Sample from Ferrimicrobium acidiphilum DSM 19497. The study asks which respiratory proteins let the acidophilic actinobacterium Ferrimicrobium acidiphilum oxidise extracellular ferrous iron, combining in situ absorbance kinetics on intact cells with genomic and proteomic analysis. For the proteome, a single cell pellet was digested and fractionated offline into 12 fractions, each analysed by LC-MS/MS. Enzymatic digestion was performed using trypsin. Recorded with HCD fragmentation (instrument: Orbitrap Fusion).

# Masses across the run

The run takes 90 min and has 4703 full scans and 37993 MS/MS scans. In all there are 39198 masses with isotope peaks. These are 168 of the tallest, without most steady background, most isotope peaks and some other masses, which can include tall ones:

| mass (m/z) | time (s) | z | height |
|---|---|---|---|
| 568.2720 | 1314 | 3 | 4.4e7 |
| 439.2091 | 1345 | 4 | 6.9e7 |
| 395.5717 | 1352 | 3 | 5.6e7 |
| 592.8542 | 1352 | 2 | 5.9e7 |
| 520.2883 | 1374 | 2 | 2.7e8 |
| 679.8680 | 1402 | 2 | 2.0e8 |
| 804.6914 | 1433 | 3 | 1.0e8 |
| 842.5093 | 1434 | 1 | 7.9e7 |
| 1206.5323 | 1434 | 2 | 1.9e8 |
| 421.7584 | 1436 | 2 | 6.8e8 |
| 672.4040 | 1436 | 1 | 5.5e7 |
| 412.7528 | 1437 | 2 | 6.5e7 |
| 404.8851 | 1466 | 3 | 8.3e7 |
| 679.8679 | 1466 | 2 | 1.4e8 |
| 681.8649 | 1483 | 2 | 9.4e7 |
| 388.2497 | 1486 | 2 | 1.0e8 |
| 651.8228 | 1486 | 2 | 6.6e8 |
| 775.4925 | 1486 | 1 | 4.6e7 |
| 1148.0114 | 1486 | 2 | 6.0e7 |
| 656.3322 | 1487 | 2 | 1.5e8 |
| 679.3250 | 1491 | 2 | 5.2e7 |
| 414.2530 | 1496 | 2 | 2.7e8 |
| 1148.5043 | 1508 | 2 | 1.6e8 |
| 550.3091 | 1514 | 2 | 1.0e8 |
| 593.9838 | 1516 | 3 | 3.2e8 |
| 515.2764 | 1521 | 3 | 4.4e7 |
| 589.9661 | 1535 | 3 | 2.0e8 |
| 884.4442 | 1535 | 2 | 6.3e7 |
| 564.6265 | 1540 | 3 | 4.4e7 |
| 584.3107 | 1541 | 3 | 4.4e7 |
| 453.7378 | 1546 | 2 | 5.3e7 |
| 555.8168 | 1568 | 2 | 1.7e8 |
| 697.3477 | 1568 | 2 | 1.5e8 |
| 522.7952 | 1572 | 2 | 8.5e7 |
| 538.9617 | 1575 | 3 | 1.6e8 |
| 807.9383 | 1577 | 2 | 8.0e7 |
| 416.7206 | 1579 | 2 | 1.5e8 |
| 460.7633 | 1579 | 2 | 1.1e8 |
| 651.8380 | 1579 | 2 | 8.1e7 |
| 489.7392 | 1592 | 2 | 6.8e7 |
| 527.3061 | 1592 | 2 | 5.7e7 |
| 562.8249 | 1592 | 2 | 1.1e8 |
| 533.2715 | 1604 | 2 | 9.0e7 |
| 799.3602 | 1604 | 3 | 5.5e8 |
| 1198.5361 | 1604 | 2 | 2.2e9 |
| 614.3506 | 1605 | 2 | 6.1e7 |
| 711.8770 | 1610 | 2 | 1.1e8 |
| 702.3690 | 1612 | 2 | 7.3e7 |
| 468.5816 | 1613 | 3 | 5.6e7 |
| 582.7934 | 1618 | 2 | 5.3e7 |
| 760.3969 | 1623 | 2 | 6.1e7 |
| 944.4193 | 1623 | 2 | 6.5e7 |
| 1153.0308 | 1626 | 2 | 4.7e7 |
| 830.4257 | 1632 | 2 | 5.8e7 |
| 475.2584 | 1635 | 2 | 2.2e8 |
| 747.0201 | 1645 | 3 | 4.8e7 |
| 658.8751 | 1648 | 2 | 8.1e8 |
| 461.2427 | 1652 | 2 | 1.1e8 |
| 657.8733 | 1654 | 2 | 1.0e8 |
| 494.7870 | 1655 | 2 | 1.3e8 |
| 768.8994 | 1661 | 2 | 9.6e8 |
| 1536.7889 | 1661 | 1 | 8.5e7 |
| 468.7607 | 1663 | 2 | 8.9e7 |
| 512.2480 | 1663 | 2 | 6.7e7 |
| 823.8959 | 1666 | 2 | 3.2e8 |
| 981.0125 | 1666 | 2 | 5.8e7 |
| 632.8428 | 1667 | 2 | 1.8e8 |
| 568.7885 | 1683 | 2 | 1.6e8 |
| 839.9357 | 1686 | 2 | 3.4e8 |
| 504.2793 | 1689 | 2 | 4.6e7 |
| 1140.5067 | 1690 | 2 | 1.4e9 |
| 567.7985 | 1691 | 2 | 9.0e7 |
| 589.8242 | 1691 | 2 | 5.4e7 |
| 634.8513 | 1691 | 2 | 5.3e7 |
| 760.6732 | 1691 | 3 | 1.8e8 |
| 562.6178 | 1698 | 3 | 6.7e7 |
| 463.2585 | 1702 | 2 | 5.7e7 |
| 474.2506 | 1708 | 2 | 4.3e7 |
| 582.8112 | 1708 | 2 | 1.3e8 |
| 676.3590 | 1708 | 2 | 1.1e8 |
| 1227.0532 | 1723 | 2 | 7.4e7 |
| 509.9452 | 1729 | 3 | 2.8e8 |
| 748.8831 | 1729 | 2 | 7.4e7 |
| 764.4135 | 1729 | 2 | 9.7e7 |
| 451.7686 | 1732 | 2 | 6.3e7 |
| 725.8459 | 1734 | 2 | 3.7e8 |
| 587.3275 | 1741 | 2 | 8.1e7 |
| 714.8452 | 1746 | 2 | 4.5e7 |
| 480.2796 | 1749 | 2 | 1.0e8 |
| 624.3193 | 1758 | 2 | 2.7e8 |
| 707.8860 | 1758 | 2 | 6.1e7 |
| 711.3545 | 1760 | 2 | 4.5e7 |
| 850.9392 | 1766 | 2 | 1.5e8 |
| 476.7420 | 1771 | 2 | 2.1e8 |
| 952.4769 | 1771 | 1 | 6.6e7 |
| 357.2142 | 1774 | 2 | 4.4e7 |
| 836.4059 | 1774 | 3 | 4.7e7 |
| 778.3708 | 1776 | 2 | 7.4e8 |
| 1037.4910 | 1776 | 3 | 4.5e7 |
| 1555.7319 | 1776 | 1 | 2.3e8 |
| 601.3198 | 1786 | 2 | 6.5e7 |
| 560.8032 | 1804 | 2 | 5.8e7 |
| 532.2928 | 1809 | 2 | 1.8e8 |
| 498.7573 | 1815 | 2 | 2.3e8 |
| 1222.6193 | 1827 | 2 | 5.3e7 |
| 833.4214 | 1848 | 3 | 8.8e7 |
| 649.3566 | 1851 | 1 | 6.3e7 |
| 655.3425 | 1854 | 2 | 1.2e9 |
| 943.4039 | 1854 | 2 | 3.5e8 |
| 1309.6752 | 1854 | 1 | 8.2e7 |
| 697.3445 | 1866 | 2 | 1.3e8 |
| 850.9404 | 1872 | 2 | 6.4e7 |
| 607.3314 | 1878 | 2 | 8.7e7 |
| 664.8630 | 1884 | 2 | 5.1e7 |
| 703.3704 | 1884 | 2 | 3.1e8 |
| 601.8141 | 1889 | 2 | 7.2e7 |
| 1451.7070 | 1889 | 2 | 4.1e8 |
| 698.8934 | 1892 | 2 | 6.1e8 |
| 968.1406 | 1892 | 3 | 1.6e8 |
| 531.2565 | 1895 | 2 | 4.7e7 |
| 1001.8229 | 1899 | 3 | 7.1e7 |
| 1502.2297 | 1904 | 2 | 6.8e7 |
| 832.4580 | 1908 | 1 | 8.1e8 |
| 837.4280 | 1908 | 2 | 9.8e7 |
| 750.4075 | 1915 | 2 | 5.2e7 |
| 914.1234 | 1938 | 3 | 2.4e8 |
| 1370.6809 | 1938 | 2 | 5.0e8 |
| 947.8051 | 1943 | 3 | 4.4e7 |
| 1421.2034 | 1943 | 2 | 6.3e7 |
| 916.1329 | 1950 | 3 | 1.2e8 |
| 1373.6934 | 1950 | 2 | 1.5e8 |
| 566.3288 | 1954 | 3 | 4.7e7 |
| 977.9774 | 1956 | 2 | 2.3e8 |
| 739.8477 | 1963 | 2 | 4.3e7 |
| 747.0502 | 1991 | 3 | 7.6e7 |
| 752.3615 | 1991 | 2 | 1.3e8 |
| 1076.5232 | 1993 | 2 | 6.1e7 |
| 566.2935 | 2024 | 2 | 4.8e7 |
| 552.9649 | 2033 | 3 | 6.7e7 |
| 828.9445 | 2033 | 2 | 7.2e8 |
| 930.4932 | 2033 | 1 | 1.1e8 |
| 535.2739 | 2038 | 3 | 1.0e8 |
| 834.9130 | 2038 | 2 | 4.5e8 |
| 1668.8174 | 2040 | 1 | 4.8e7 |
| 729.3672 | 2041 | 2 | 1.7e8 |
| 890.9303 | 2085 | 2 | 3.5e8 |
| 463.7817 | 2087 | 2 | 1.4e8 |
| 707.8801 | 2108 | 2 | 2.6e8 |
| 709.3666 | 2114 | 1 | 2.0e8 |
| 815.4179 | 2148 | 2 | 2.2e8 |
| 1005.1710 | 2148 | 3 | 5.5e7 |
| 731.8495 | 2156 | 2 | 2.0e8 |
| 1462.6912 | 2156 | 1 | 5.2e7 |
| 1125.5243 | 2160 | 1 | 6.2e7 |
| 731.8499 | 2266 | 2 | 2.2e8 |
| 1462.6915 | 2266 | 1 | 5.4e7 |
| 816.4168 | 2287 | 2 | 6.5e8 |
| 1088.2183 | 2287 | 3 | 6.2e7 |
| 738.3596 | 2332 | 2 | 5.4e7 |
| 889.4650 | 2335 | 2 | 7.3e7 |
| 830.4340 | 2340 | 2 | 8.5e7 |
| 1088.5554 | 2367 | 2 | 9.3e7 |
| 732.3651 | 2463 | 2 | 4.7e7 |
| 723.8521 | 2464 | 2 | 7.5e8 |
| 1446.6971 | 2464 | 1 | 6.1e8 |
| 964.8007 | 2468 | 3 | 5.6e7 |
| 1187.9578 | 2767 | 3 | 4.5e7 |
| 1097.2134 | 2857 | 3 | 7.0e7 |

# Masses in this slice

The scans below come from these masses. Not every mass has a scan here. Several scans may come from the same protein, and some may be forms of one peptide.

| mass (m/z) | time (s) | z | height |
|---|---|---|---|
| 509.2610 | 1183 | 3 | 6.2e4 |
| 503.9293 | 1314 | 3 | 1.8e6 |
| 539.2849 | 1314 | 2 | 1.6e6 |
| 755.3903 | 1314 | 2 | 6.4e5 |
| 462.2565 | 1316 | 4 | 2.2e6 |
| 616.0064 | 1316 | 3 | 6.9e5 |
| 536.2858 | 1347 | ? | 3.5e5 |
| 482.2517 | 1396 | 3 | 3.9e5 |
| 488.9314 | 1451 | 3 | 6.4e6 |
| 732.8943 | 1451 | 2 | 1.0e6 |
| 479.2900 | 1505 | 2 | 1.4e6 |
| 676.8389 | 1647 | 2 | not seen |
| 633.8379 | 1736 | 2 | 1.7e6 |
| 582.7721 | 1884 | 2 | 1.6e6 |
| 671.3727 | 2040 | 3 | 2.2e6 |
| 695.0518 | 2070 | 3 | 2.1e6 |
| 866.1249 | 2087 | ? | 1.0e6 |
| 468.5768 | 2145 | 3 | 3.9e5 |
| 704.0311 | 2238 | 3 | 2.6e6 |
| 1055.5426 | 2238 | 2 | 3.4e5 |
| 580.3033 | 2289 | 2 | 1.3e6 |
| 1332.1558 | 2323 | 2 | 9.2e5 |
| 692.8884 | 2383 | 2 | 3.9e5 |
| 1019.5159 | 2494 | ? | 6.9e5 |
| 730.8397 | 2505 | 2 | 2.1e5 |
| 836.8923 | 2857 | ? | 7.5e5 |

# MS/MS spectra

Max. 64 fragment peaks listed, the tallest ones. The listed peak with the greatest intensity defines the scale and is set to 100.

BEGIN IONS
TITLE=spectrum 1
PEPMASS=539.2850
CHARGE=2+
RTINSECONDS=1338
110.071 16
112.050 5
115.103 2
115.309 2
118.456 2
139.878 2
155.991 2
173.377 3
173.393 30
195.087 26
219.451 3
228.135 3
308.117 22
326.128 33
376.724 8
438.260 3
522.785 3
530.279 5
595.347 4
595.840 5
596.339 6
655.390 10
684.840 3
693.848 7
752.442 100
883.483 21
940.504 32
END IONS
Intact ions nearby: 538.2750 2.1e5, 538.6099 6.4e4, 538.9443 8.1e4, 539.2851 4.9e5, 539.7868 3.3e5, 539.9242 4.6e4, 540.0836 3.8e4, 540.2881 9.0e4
Putative IDs:
1. HGMPPGVNLR | strong, 90%
Labelled peaks: 110.071: immonium H; 195.087: b2; 228.135: NL internal; 308.117: b3-H2O; 326.128: b3; 376.724: y7^2; 530.279: precursor-H2O^2; 655.390: y6; 752.442: y7; 883.483: y8; 940.504: y9

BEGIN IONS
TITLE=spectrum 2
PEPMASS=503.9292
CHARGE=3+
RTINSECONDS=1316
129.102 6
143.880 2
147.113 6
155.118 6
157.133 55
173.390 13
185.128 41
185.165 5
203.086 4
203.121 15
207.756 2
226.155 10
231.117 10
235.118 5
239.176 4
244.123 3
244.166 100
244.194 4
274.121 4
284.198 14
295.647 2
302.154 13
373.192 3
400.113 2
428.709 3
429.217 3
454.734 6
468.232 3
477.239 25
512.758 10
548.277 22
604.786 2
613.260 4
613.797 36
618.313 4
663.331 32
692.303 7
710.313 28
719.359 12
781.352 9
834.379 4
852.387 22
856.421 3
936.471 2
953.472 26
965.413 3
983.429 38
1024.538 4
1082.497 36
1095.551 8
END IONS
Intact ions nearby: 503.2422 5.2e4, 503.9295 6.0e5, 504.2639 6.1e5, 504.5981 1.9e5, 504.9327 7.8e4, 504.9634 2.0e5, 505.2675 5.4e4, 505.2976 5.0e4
Putative IDs:
1. ALVMAAPHTATSDPK | very strong, 99%
Labelled peaks: 129.102: y1-H2O; 147.113: y1; 157.133: a2; 185.128: b2; 203.086: MA internal; 203.121: VM-CO internal; 226.155: y2-H2O; 231.117: VM internal; 235.118: PH internal; 244.166: y2; 274.121: MAA internal; 284.198: b3; 302.154: VMA internal; 373.192: VMAA internal; 428.709: y8^2; 468.232: y9-H2O^2; 477.239: y9^2; 512.758: y10^2; 548.277: y11^2; 604.786: y12-H2O^2; 613.797: y12^2; 618.313: y6; 663.331: y13^2; 719.359: y7; 856.421: y8; 953.472: y9; 1095.551: y11

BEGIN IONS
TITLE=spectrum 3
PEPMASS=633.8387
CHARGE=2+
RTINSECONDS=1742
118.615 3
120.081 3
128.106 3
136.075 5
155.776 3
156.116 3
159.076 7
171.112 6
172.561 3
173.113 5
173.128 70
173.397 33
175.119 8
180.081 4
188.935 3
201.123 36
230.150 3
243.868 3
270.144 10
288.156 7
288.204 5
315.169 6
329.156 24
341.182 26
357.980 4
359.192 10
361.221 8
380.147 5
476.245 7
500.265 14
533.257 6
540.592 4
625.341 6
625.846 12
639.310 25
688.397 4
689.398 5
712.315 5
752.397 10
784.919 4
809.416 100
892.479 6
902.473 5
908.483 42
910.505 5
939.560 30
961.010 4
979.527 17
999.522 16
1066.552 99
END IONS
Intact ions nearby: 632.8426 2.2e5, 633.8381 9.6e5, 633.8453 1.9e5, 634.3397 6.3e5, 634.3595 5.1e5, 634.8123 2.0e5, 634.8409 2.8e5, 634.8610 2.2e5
Putative IDs:
1. TVSAVGIYDVSR | very strong, 99%
Labelled peaks: 136.075: immonium Y; 159.076: SA internal; 171.112: AV internal; 173.128: a2; 175.119: y1; 201.123: b2; 270.144: b3-H2O; 288.156: b3; 315.169: SAVG internal; 341.182: b4-H2O; 359.192: b4; 361.221: y3; 476.245: y4; 639.310: y5; 752.397: y6; 809.416: y7; 908.483: y8; 979.527: y9; 1066.552: y10

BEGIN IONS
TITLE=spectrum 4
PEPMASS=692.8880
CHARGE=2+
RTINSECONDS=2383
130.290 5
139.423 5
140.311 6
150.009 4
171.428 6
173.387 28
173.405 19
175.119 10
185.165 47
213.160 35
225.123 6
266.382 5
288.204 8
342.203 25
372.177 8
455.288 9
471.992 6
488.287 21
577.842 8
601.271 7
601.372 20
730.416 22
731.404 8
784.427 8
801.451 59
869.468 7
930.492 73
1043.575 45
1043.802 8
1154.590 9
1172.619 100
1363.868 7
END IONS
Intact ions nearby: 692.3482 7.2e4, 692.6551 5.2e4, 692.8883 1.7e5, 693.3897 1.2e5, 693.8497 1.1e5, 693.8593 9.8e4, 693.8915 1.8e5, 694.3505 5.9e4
Putative IDs:
1. VIELEAELAELR | very strong, 99%
Labelled peaks: 175.119: y1; 185.165: a2; 213.160: b2; 288.204: y2; 342.203: b3; 372.177: ELE internal; 455.288: b4; 488.287: y4; 601.372: y5; 730.416: y6; 784.427: y7-NH3; 801.451: y7; 930.492: y8; 1043.575: y9; 1172.619: y10

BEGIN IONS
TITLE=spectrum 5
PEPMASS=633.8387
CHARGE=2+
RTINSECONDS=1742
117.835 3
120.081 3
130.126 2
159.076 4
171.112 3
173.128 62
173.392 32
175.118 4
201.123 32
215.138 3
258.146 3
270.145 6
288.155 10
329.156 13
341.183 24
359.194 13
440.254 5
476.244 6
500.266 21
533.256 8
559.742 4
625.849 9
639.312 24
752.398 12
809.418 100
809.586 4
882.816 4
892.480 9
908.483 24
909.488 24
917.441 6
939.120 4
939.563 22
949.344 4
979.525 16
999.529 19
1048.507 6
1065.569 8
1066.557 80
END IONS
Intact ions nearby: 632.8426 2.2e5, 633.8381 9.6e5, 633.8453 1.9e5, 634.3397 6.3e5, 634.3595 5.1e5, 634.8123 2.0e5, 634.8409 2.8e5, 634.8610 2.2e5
The same precursor as scan 3 and at about the same time. Shared peaks include scan 3's y1, y4, y5, y6, y7, y8, y9 and y10.
Putative IDs:
1. TVSAVGIYDVSR | very strong, 99%
Labelled peaks: 159.076: SA internal; 171.112: AV internal; 173.128: a2; 175.118: y1; 201.123: b2; 258.146: VSA internal; 270.145: b3-H2O; 288.155: b3; 341.183: b4-H2O; 359.194: b4; 440.254: b5-H2O; 476.244: y4; 639.312: y5; 752.398: y6; 809.418: y7; 908.483: y8; 909.488: y8 M+1; 979.525: y9; 1066.557: y10

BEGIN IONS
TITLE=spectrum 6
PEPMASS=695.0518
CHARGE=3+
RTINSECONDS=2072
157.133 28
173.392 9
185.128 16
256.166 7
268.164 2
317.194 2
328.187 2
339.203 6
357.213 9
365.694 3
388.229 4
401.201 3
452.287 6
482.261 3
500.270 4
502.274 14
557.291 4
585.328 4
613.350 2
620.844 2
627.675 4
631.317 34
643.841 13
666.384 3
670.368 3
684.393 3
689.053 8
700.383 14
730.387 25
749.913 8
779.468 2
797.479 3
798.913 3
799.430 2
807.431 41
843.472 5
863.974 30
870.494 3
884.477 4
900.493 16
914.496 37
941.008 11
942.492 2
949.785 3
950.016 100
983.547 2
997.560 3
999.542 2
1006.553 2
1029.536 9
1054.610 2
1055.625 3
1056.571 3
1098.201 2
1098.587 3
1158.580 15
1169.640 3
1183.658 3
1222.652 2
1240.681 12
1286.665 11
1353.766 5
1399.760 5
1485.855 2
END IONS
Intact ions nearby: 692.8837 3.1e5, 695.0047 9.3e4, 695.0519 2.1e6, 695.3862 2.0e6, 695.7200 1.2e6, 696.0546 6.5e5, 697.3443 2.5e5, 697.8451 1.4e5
Putative IDs:
1. AIATIDVIKEEGLVENAAAR | very strong, 99%
Labelled peaks: 157.133: a2; 185.128: b2; 256.166: b3; 317.194: y3; 328.187: IDV internal; 339.203: b4-H2O; 357.213: b4; 365.694: y7^2; 388.229: y4; 401.201: ATID internal; 452.287: b5-H2O; 500.270: IKEE internal; 502.274: y5; 585.328: b6; 620.844: b12^2; 631.317: y6; 643.841: y12^2; 666.384: b7-H2O; 684.393: b7; 689.053: precursor-H2O^3; 700.383: y13^2; 730.387: y7; 749.913: y14^2; 779.468: b8-H2O; 797.479: b8; 798.913: y15-NH3^2; 807.431: y15^2; 843.472: y8; 863.974: y16^2; 900.493: y9; 914.496: y17^2; 941.008: y18-H2O^2; 950.016: y18^2; 997.560: y19-H2O^2; 1006.553: y19^2; 1029.536: y10; 1054.610: b10; 1158.580: y11; 1183.658: b11; 1240.681: b12; 1286.665: y12; 1353.766: b13; 1399.760: y13

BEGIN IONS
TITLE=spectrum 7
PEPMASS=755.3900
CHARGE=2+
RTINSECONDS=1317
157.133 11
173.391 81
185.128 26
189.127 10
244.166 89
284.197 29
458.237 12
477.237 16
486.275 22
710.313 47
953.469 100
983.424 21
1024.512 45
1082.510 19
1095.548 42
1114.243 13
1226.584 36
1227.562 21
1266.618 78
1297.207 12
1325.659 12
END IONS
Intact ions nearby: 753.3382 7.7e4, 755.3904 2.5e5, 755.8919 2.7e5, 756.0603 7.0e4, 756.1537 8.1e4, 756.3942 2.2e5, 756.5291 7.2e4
Same neutral mass as scan 2, in a different charge state and at about the same time. Recurring here: scan 2's b2, b3, y2, y9, y9^2 and y11.
Putative IDs:
1. ALVMAAPHTATSDPK | strong, 90%
Labelled peaks: 157.133: a2; 185.128: b2; 244.166: y2; 284.197: b3; 477.237: y9^2; 486.275: b5; 953.469: y9; 1024.512: y10; 1095.548: y11; 1226.584: y12; 1266.618: b13; 1325.659: y13

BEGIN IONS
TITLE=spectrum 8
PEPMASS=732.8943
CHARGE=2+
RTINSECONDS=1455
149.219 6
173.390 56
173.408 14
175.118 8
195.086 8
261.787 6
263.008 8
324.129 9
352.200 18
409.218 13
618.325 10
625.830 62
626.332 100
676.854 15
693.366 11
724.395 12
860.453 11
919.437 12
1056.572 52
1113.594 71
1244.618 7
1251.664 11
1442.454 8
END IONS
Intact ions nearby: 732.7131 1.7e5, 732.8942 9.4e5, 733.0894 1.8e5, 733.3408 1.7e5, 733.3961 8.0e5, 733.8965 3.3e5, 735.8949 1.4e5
Putative IDs:
1. LTHGPVELGSAVER | strong, 90%
Labelled peaks: 175.118: y1; 195.086: HG internal; 352.200: b3; 409.218: b4; 618.325: y6; 625.830: y12^2; 860.453: y8; 1056.572: y10; 1113.594: y11

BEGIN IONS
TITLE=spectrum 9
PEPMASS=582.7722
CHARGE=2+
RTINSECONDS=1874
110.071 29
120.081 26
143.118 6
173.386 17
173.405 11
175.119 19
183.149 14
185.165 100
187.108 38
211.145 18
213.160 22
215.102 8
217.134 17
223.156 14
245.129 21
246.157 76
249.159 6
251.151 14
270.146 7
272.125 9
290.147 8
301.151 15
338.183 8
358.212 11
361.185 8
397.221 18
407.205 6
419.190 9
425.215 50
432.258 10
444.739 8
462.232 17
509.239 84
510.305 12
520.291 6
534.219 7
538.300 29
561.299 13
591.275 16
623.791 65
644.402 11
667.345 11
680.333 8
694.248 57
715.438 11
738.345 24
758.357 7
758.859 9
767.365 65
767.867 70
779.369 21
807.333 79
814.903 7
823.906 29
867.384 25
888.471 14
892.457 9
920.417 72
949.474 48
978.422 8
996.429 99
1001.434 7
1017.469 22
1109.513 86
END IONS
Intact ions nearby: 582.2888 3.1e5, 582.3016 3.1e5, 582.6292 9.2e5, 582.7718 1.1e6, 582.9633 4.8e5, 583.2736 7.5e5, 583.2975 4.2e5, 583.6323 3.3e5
Putative IDs:
1. FPLLC[+57.0215]DEDR | very strong, 99%
Labelled peaks: 120.081: immonium F; 175.119: y1; 217.134: a2; 245.129: b2; 290.147: y2; 358.212: b3; 419.190: y3; 509.239: y8^2; 534.219: y4; 694.248: y5; 807.333: y6; 920.417: y7; 1017.469: y8

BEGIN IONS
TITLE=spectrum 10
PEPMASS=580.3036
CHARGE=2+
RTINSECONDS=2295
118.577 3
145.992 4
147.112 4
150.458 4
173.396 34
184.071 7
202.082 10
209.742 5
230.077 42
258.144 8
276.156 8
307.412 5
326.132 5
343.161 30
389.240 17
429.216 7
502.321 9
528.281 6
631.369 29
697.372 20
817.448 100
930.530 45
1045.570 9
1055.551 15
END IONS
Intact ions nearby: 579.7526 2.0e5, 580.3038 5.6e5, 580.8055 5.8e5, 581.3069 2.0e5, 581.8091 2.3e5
Putative IDs:
1. NDLWEIIEK | very strong, 99%
Labelled peaks: 147.112: y1; 202.082: a2; 230.077: b2; 258.144: y2-H2O; 276.156: y2; 326.132: b3-NH3; 343.161: b3; 389.240: y3; 429.216: LWE internal; 502.321: y4; 631.369: y5; 817.448: y6; 930.530: y7; 1045.570: y8

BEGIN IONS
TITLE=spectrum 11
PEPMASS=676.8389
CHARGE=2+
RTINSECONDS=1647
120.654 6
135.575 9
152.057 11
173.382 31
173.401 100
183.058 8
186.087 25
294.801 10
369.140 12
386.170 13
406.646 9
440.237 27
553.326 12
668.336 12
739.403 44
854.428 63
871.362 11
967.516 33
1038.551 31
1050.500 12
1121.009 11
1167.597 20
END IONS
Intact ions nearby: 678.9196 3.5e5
Putative IDs:
1. GQEAIDWIHQR | very strong, 99%
Labelled peaks: 186.087: b2; 369.140: b4-NH3; 386.170: b4; 440.237: y3; 553.326: y4; 668.336: precursor-NH3^2; 739.403: y5; 854.428: y6; 967.516: y7; 1038.551: y8; 1050.500: b9; 1167.597: y9

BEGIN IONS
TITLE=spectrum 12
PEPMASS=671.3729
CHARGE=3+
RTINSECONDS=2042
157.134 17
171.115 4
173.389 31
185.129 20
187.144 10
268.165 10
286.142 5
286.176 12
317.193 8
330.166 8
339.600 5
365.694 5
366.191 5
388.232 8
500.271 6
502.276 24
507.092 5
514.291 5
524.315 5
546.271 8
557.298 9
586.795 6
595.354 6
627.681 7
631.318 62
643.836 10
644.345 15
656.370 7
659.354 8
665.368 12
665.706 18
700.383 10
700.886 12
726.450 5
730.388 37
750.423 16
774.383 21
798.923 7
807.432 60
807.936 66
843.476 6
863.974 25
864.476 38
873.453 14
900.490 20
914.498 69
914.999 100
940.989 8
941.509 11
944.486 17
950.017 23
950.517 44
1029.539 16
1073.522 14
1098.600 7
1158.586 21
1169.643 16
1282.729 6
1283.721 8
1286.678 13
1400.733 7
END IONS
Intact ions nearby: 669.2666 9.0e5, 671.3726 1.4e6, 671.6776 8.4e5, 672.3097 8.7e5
Compared with scan 6, this peptide measures about 71.04 Da lighter. Recurring here: scan 6's y11, y12, y12^2, y13^2, y15^2, y16^2, y17^2 and y18^2. Shifted by that mass: scan 6's b3 to 185.129 (b2 here), b4 to 286.176 (b3 here), b6 to 514.291 (b5 here), b8 to 726.450 (b7 here), b12 to 1169.643 (b11 here).
Putative IDs:
1. IATIDVIKEEGLVENAAAR | very strong, 99%
Labelled peaks: 157.134: a2; 171.115: GL internal; 185.129: b2; 268.165: b3-H2O; 286.176: b3; 317.193: y3; 330.166: TID internal; 365.694: y7^2; 388.232: y4; 500.271: IKEE internal; 502.276: y5; 514.291: b5; 595.354: b6-H2O; 631.318: y6; 643.836: y12^2; 665.368: precursor-H2O^3; 665.706: precursor-NH3^3; 700.383: y13^2; 700.886: y13^2 M+1; 726.450: b7; 730.388: y7; 798.923: y15-NH3^2; 807.432: y15^2; 807.936: y15^2 M+1; 843.476: y8; 863.974: y16^2; 864.476: y16^2 M+1; 900.490: y9; 914.498: y17^2; 914.999: y17^2 M+1; 941.509: y18-NH3^2; 950.017: y18^2; 950.517: y18^2 M+1; 1029.539: y10; 1158.586: y11; 1169.643: b11; 1282.729: b12; 1286.678: y12

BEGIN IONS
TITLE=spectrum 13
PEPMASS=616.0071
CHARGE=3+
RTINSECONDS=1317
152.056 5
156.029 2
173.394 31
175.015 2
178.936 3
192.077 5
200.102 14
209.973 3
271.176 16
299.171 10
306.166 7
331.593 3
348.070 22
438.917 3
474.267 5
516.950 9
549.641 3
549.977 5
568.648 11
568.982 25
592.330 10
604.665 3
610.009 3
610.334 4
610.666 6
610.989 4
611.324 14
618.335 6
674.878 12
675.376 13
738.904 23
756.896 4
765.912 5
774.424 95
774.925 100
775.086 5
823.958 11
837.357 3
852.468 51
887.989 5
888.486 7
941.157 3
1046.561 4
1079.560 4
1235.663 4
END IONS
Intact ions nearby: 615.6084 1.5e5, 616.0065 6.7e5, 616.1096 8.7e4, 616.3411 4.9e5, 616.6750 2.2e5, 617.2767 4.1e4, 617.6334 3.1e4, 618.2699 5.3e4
Putative IDs:
1. AAGVAQLRPGNTVHAVER | very strong, 99%
Labelled peaks: 200.102: b3; 271.176: a4; 299.171: b4; 306.166: y5^2; 474.267: y4; 549.641: y15^3; 549.977: y15^3 M+1; 568.648: y16^3; 592.330: y17^3; 610.334: precursor-NH3^3; 610.666: precursor-NH3^3 M+1; 611.324: y5; 674.878: y12^2; 675.376: y12^2 M+1; 738.904: y13^2; 765.912: y14-NH3^2; 774.424: y14^2; 774.925: y14^2 M+1; 823.958: y15^2; 852.468: y16^2; 887.989: y17^2; 888.486: y17^2 M+1; 1079.560: y10

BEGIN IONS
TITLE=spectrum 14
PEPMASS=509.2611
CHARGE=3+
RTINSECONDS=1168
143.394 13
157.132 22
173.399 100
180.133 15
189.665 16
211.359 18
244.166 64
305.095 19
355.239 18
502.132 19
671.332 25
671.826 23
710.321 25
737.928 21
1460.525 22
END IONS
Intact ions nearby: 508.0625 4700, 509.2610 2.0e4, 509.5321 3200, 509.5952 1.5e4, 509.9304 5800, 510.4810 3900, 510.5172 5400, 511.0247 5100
Putative IDs:
1. ALVM[+15.9949]AAPHTATSDPK | weak, 60%
Labelled peaks: 157.132: a2; 244.166: y2; 671.332: y13^2

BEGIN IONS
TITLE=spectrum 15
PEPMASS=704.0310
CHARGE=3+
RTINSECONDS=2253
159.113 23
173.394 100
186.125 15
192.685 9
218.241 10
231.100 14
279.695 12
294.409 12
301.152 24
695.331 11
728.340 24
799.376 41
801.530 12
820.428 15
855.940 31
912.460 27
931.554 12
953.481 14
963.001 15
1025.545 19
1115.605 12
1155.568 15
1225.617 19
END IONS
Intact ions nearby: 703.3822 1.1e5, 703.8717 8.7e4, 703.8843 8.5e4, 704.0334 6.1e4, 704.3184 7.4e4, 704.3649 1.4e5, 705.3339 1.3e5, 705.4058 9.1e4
Putative IDs:
1. SVNVATLEAAELLASDDHVR | strong, 90%
Labelled peaks: 159.113: a2; 301.152: b3; 728.340: y6; 799.376: y7; 820.428: y15^2; 855.940: y16^2; 912.460: y8; 953.481: y18-H2O^2; 1025.545: y9; 1225.617: y11

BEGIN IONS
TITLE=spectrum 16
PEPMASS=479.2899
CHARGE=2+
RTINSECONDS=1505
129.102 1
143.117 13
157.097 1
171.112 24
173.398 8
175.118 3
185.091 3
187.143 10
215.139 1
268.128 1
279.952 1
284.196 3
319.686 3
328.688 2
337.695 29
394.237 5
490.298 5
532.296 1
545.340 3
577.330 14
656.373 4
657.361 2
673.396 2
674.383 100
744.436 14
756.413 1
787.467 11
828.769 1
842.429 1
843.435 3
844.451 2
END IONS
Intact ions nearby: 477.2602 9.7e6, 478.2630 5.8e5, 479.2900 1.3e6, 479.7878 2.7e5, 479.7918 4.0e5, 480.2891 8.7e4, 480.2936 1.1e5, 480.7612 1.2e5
Putative IDs:
1. AVIPSTITR | very strong, 99%
Labelled peaks: 143.117: a2; 157.097: PS-CO internal; 171.112: b2; 175.118: y1; 185.091: PS internal; 187.143: TI-CO internal; 215.139: TI internal; 284.196: b3; 328.688: y6-H2O^2; 337.695: y6^2; 394.237: y7^2; 490.298: y4; 577.330: y5; 656.373: y6-H2O; 657.361: y6-NH3; 674.383: y6; 787.467: y7

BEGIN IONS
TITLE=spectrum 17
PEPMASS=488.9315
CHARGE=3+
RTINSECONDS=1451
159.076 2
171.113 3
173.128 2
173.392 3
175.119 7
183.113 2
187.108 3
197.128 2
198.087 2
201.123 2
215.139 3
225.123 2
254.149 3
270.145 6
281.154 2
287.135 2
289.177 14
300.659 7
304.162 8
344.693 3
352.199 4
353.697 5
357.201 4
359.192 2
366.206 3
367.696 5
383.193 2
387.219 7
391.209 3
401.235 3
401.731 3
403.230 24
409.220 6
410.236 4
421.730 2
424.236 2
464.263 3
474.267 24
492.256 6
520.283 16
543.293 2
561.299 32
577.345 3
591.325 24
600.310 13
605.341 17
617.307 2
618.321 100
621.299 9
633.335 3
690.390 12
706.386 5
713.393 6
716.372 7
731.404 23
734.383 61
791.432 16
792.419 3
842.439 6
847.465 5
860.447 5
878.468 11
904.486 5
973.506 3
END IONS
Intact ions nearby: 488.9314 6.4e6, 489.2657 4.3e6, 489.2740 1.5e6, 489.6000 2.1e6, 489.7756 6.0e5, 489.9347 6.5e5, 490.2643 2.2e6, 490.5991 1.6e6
Same neutral mass as scan 8, in a different charge state and at about the same time. The peaks in common include scan 8's b3, b4, y1, y6 and y8.
Putative IDs:
1. LTHGPVELGSAVER | very strong, 99%
Labelled peaks: 159.076: SA internal; 171.113: LG internal; 175.119: y1; 197.128: b2-H2O; 215.139: b2; 254.149: GPV internal; 281.154: y5^2; 287.135: y2-NH3; 300.659: y6-H2O^2; 304.162: y2; 352.199: b3; 357.201: y7-H2O^2; 366.206: y7^2; 367.696: b7^2; 383.193: GPVE internal; 391.209: b4-H2O; 403.230: y3; 409.220: b4; 424.236: b8^2; 474.267: y4; 543.293: y5-H2O; 561.299: y5; 577.345: a6; 600.310: y6-H2O; 605.341: b6; 618.321: y6; 706.386: a7; 713.393: y7-H2O; 716.372: b7-H2O; 731.404: y7; 734.383: b7; 842.439: y8-H2O; 847.465: b8; 860.447: y8; 904.486: b9; 973.506: b10-H2O

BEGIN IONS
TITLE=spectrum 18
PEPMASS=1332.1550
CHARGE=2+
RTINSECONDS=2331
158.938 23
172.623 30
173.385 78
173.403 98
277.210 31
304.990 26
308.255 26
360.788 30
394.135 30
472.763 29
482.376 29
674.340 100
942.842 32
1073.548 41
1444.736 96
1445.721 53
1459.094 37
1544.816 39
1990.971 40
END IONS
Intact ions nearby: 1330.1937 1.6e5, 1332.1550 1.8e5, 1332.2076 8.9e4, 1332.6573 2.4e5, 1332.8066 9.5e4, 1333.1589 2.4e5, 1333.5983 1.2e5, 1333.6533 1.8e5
Putative IDs: unassigned

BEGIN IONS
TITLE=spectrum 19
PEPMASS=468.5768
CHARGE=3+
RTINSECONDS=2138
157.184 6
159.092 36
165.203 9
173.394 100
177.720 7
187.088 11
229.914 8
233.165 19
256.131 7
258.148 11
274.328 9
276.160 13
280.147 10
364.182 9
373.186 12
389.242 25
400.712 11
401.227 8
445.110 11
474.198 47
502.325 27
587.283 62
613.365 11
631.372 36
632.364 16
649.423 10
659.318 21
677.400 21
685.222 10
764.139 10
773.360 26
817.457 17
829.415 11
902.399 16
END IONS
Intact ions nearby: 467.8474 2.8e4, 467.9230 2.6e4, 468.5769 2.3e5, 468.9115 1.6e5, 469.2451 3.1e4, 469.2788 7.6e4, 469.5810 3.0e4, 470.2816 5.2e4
Against scan 10, the neutral mass is about 244.12 Da heavier. Shared peaks include that scan's y2, y3, y4, y5 and y6. Shifted by that mass: scan 10's b2 to 474.198 (b4 here), b3 to 587.283 (b5 here).
Putative IDs:
1. SRN[+0.9840]DLWEIIEK | strong, 95%
Labelled peaks: 159.092: immonium W; 258.148: y2-H2O; 276.160: y2; 389.242: y3; 400.712: y6-NH3^2; 474.198: b4; 502.325: y4; 587.283: b5; 613.365: y5-H2O; 631.372: y5; 773.360: b6; 817.457: y6; 902.399: b7

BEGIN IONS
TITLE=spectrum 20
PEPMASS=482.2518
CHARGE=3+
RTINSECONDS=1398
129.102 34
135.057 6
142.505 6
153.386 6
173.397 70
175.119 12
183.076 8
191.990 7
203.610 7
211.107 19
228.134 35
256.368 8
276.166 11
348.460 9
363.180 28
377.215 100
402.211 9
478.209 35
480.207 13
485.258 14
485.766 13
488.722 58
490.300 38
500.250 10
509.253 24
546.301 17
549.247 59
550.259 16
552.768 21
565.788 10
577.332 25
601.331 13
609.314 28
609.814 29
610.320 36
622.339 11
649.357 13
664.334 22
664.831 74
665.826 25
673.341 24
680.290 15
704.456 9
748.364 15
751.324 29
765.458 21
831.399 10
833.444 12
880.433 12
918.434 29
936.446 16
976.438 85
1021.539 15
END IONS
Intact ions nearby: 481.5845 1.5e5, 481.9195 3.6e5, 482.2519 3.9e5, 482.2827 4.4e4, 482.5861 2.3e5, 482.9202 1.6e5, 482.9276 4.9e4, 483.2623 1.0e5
Putative IDs:
1. VQLKPQAMAN[+0.9840]GMR | very strong, 99%
Labelled peaks: 175.119: y1; 211.107: b2-NH3; 228.134: b2; 363.180: y3; 478.209: y4; 480.207: y9-NH3^2; 488.722: y9^2; 549.247: y5; 552.768: y10^2; 609.314: y11^2; 609.814: y11^2 M+1; 610.320: y11^2 M+2; 664.831: y12-NH3^2; 673.341: y12^2; 680.290: y6; 751.324: y7; 765.458: b7; 976.438: y9

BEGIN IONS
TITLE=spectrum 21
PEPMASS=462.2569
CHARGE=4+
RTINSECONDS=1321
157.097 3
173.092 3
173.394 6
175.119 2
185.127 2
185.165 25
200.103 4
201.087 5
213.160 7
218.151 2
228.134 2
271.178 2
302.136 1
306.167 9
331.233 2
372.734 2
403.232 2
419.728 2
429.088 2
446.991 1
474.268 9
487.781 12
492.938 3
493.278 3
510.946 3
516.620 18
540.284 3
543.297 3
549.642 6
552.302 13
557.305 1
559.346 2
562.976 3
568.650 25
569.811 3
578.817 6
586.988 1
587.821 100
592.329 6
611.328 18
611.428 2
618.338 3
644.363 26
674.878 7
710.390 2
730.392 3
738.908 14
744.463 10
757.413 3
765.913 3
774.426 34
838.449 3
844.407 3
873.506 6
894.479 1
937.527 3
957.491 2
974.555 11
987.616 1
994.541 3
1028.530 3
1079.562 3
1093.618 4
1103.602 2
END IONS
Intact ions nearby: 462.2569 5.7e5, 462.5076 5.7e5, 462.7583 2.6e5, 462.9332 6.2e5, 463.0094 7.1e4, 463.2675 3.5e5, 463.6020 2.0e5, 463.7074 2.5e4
Same neutral mass as scan 13, at another charge and at about the same time. Recurring here: that scan's y5^2, y10, y12^2, y13^2, y14^2, y15^3, y16^3 and y17^3.
Putative IDs:
1. AAGVAQLRPGNTVHAVER | very strong, 99%
Labelled peaks: 175.119: y1; 200.103: b3; 228.134: AGV internal; 306.167: y5^2; 403.232: y3; 474.268: y4; 492.938: y13^3; 516.620: y14^3; 540.284: y10^2; 549.642: y15^3; 568.650: y16^3; 592.329: y17^3; 611.328: y5; 674.878: y12^2; 710.390: y6; 730.392: y13-NH3^2; 738.908: y13^2; 765.913: y14-NH3^2; 774.426: y14^2; 1079.562: y10
Probably co-isolated: VIAETEGKVELAK, charge 3, m/z 462.93; its peaks: 213.160: b2; 218.151: y2; 331.233: y3; 559.346: y5; 744.463: y7; 873.506: y8; 974.555: y9; 1103.602: y10

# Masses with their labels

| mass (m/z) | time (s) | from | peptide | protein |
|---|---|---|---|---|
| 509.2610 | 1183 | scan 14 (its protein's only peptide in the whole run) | ALVM[+15.9949]AAPHTATSDPK (uncertain) | Circularly permuted ATP-grasp type 2 domain-containing protein (A0A0D8FZ02), if the peptide is right (rests on one peptide) |
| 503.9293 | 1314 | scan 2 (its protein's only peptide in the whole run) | ALVMAAPHTATSDPK | Circularly permuted ATP-grasp type 2 domain-containing protein (A0A0D8FZ02) (rests on one peptide) |
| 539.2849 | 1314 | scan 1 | HGMPPGVNLR | ybhR |
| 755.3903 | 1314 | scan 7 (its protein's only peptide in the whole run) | ALVMAAPHTATSDPK | Circularly permuted ATP-grasp type 2 domain-containing protein (A0A0D8FZ02) (rests on one peptide) |
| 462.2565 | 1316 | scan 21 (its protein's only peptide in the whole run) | AAGVAQLRPGNTVHAVER | ypdF (rests on one peptide) |
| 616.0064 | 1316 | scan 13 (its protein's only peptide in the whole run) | AAGVAQLRPGNTVHAVER | ypdF (rests on one peptide) |
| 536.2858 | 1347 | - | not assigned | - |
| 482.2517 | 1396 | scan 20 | VQLKPQAMAN[+0.9840]GMR | hyaD2 |
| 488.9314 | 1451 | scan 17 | LTHGPVELGSAVER | Galactose-1-phosphate uridylyltransferase (A0A0D8FYY5) |
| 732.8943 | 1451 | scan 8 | LTHGPVELGSAVER | Galactose-1-phosphate uridylyltransferase (A0A0D8FYY5) |
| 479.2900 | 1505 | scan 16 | AVIPSTITR | hyaD2 |
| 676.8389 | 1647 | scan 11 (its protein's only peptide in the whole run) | GQEAIDWIHQR | fabG5 (rests on one peptide) |
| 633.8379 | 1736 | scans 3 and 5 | TVSAVGIYDVSR | Galactose-1-phosphate uridylyltransferase (A0A0D8FYY5) |
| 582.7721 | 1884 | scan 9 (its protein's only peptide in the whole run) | FPLLC[+57.0215]DEDR | bcp1 (rests on one peptide) |
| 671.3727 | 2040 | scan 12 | IATIDVIKEEGLVENAAAR | davT1 |
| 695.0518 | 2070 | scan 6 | AIATIDVIKEEGLVENAAAR | davT1 |
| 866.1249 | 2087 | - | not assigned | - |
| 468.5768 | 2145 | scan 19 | SRN[+0.9840]DLWEIIEK | drrA1 |
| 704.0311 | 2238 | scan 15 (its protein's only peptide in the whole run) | SVNVATLEAAELLASDDHVR | murG (rests on one peptide) |
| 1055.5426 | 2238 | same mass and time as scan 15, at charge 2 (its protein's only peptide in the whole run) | SVNVATLEAAELLASDDHVR | murG (rests on one peptide) |
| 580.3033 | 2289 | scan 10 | NDLWEIIEK | drrA1 |
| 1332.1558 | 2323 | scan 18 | not assigned | - |
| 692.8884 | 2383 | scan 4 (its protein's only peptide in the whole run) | VIELEAELAELR | hspR (rests on one peptide) |
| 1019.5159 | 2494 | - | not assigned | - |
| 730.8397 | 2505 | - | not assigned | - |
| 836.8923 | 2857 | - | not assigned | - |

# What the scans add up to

- Scans 3, 5, 8 and 17: 2 peptides of Galactose-1-phosphate uridylyltransferase (FEAC_00740, A0A0D8FYY5). These scans cover residues 46-59 and 103-114 of its 345 residues.
- Scans 6 and 12: 2 peptides of (S)-3-amino-2-methylpropionate transaminase (davT1, A0A0D8FYL7). These scans cover residues 301-320 of its 418 residues.
- Scans 10 and 19: 2 peptides of Daunorubicin/doxorubicin resistance ATP-binding protein DrrA (drrA1, A0A0D8FWB1). These scans cover residues 171-181 of its 318 residues.
- Scans 16 and 20: 2 peptides of Hyaluronan synthase (hyaD2, A0A0D8FWF3). These scans cover residues 9-17 and 370-382 of its 831 residues.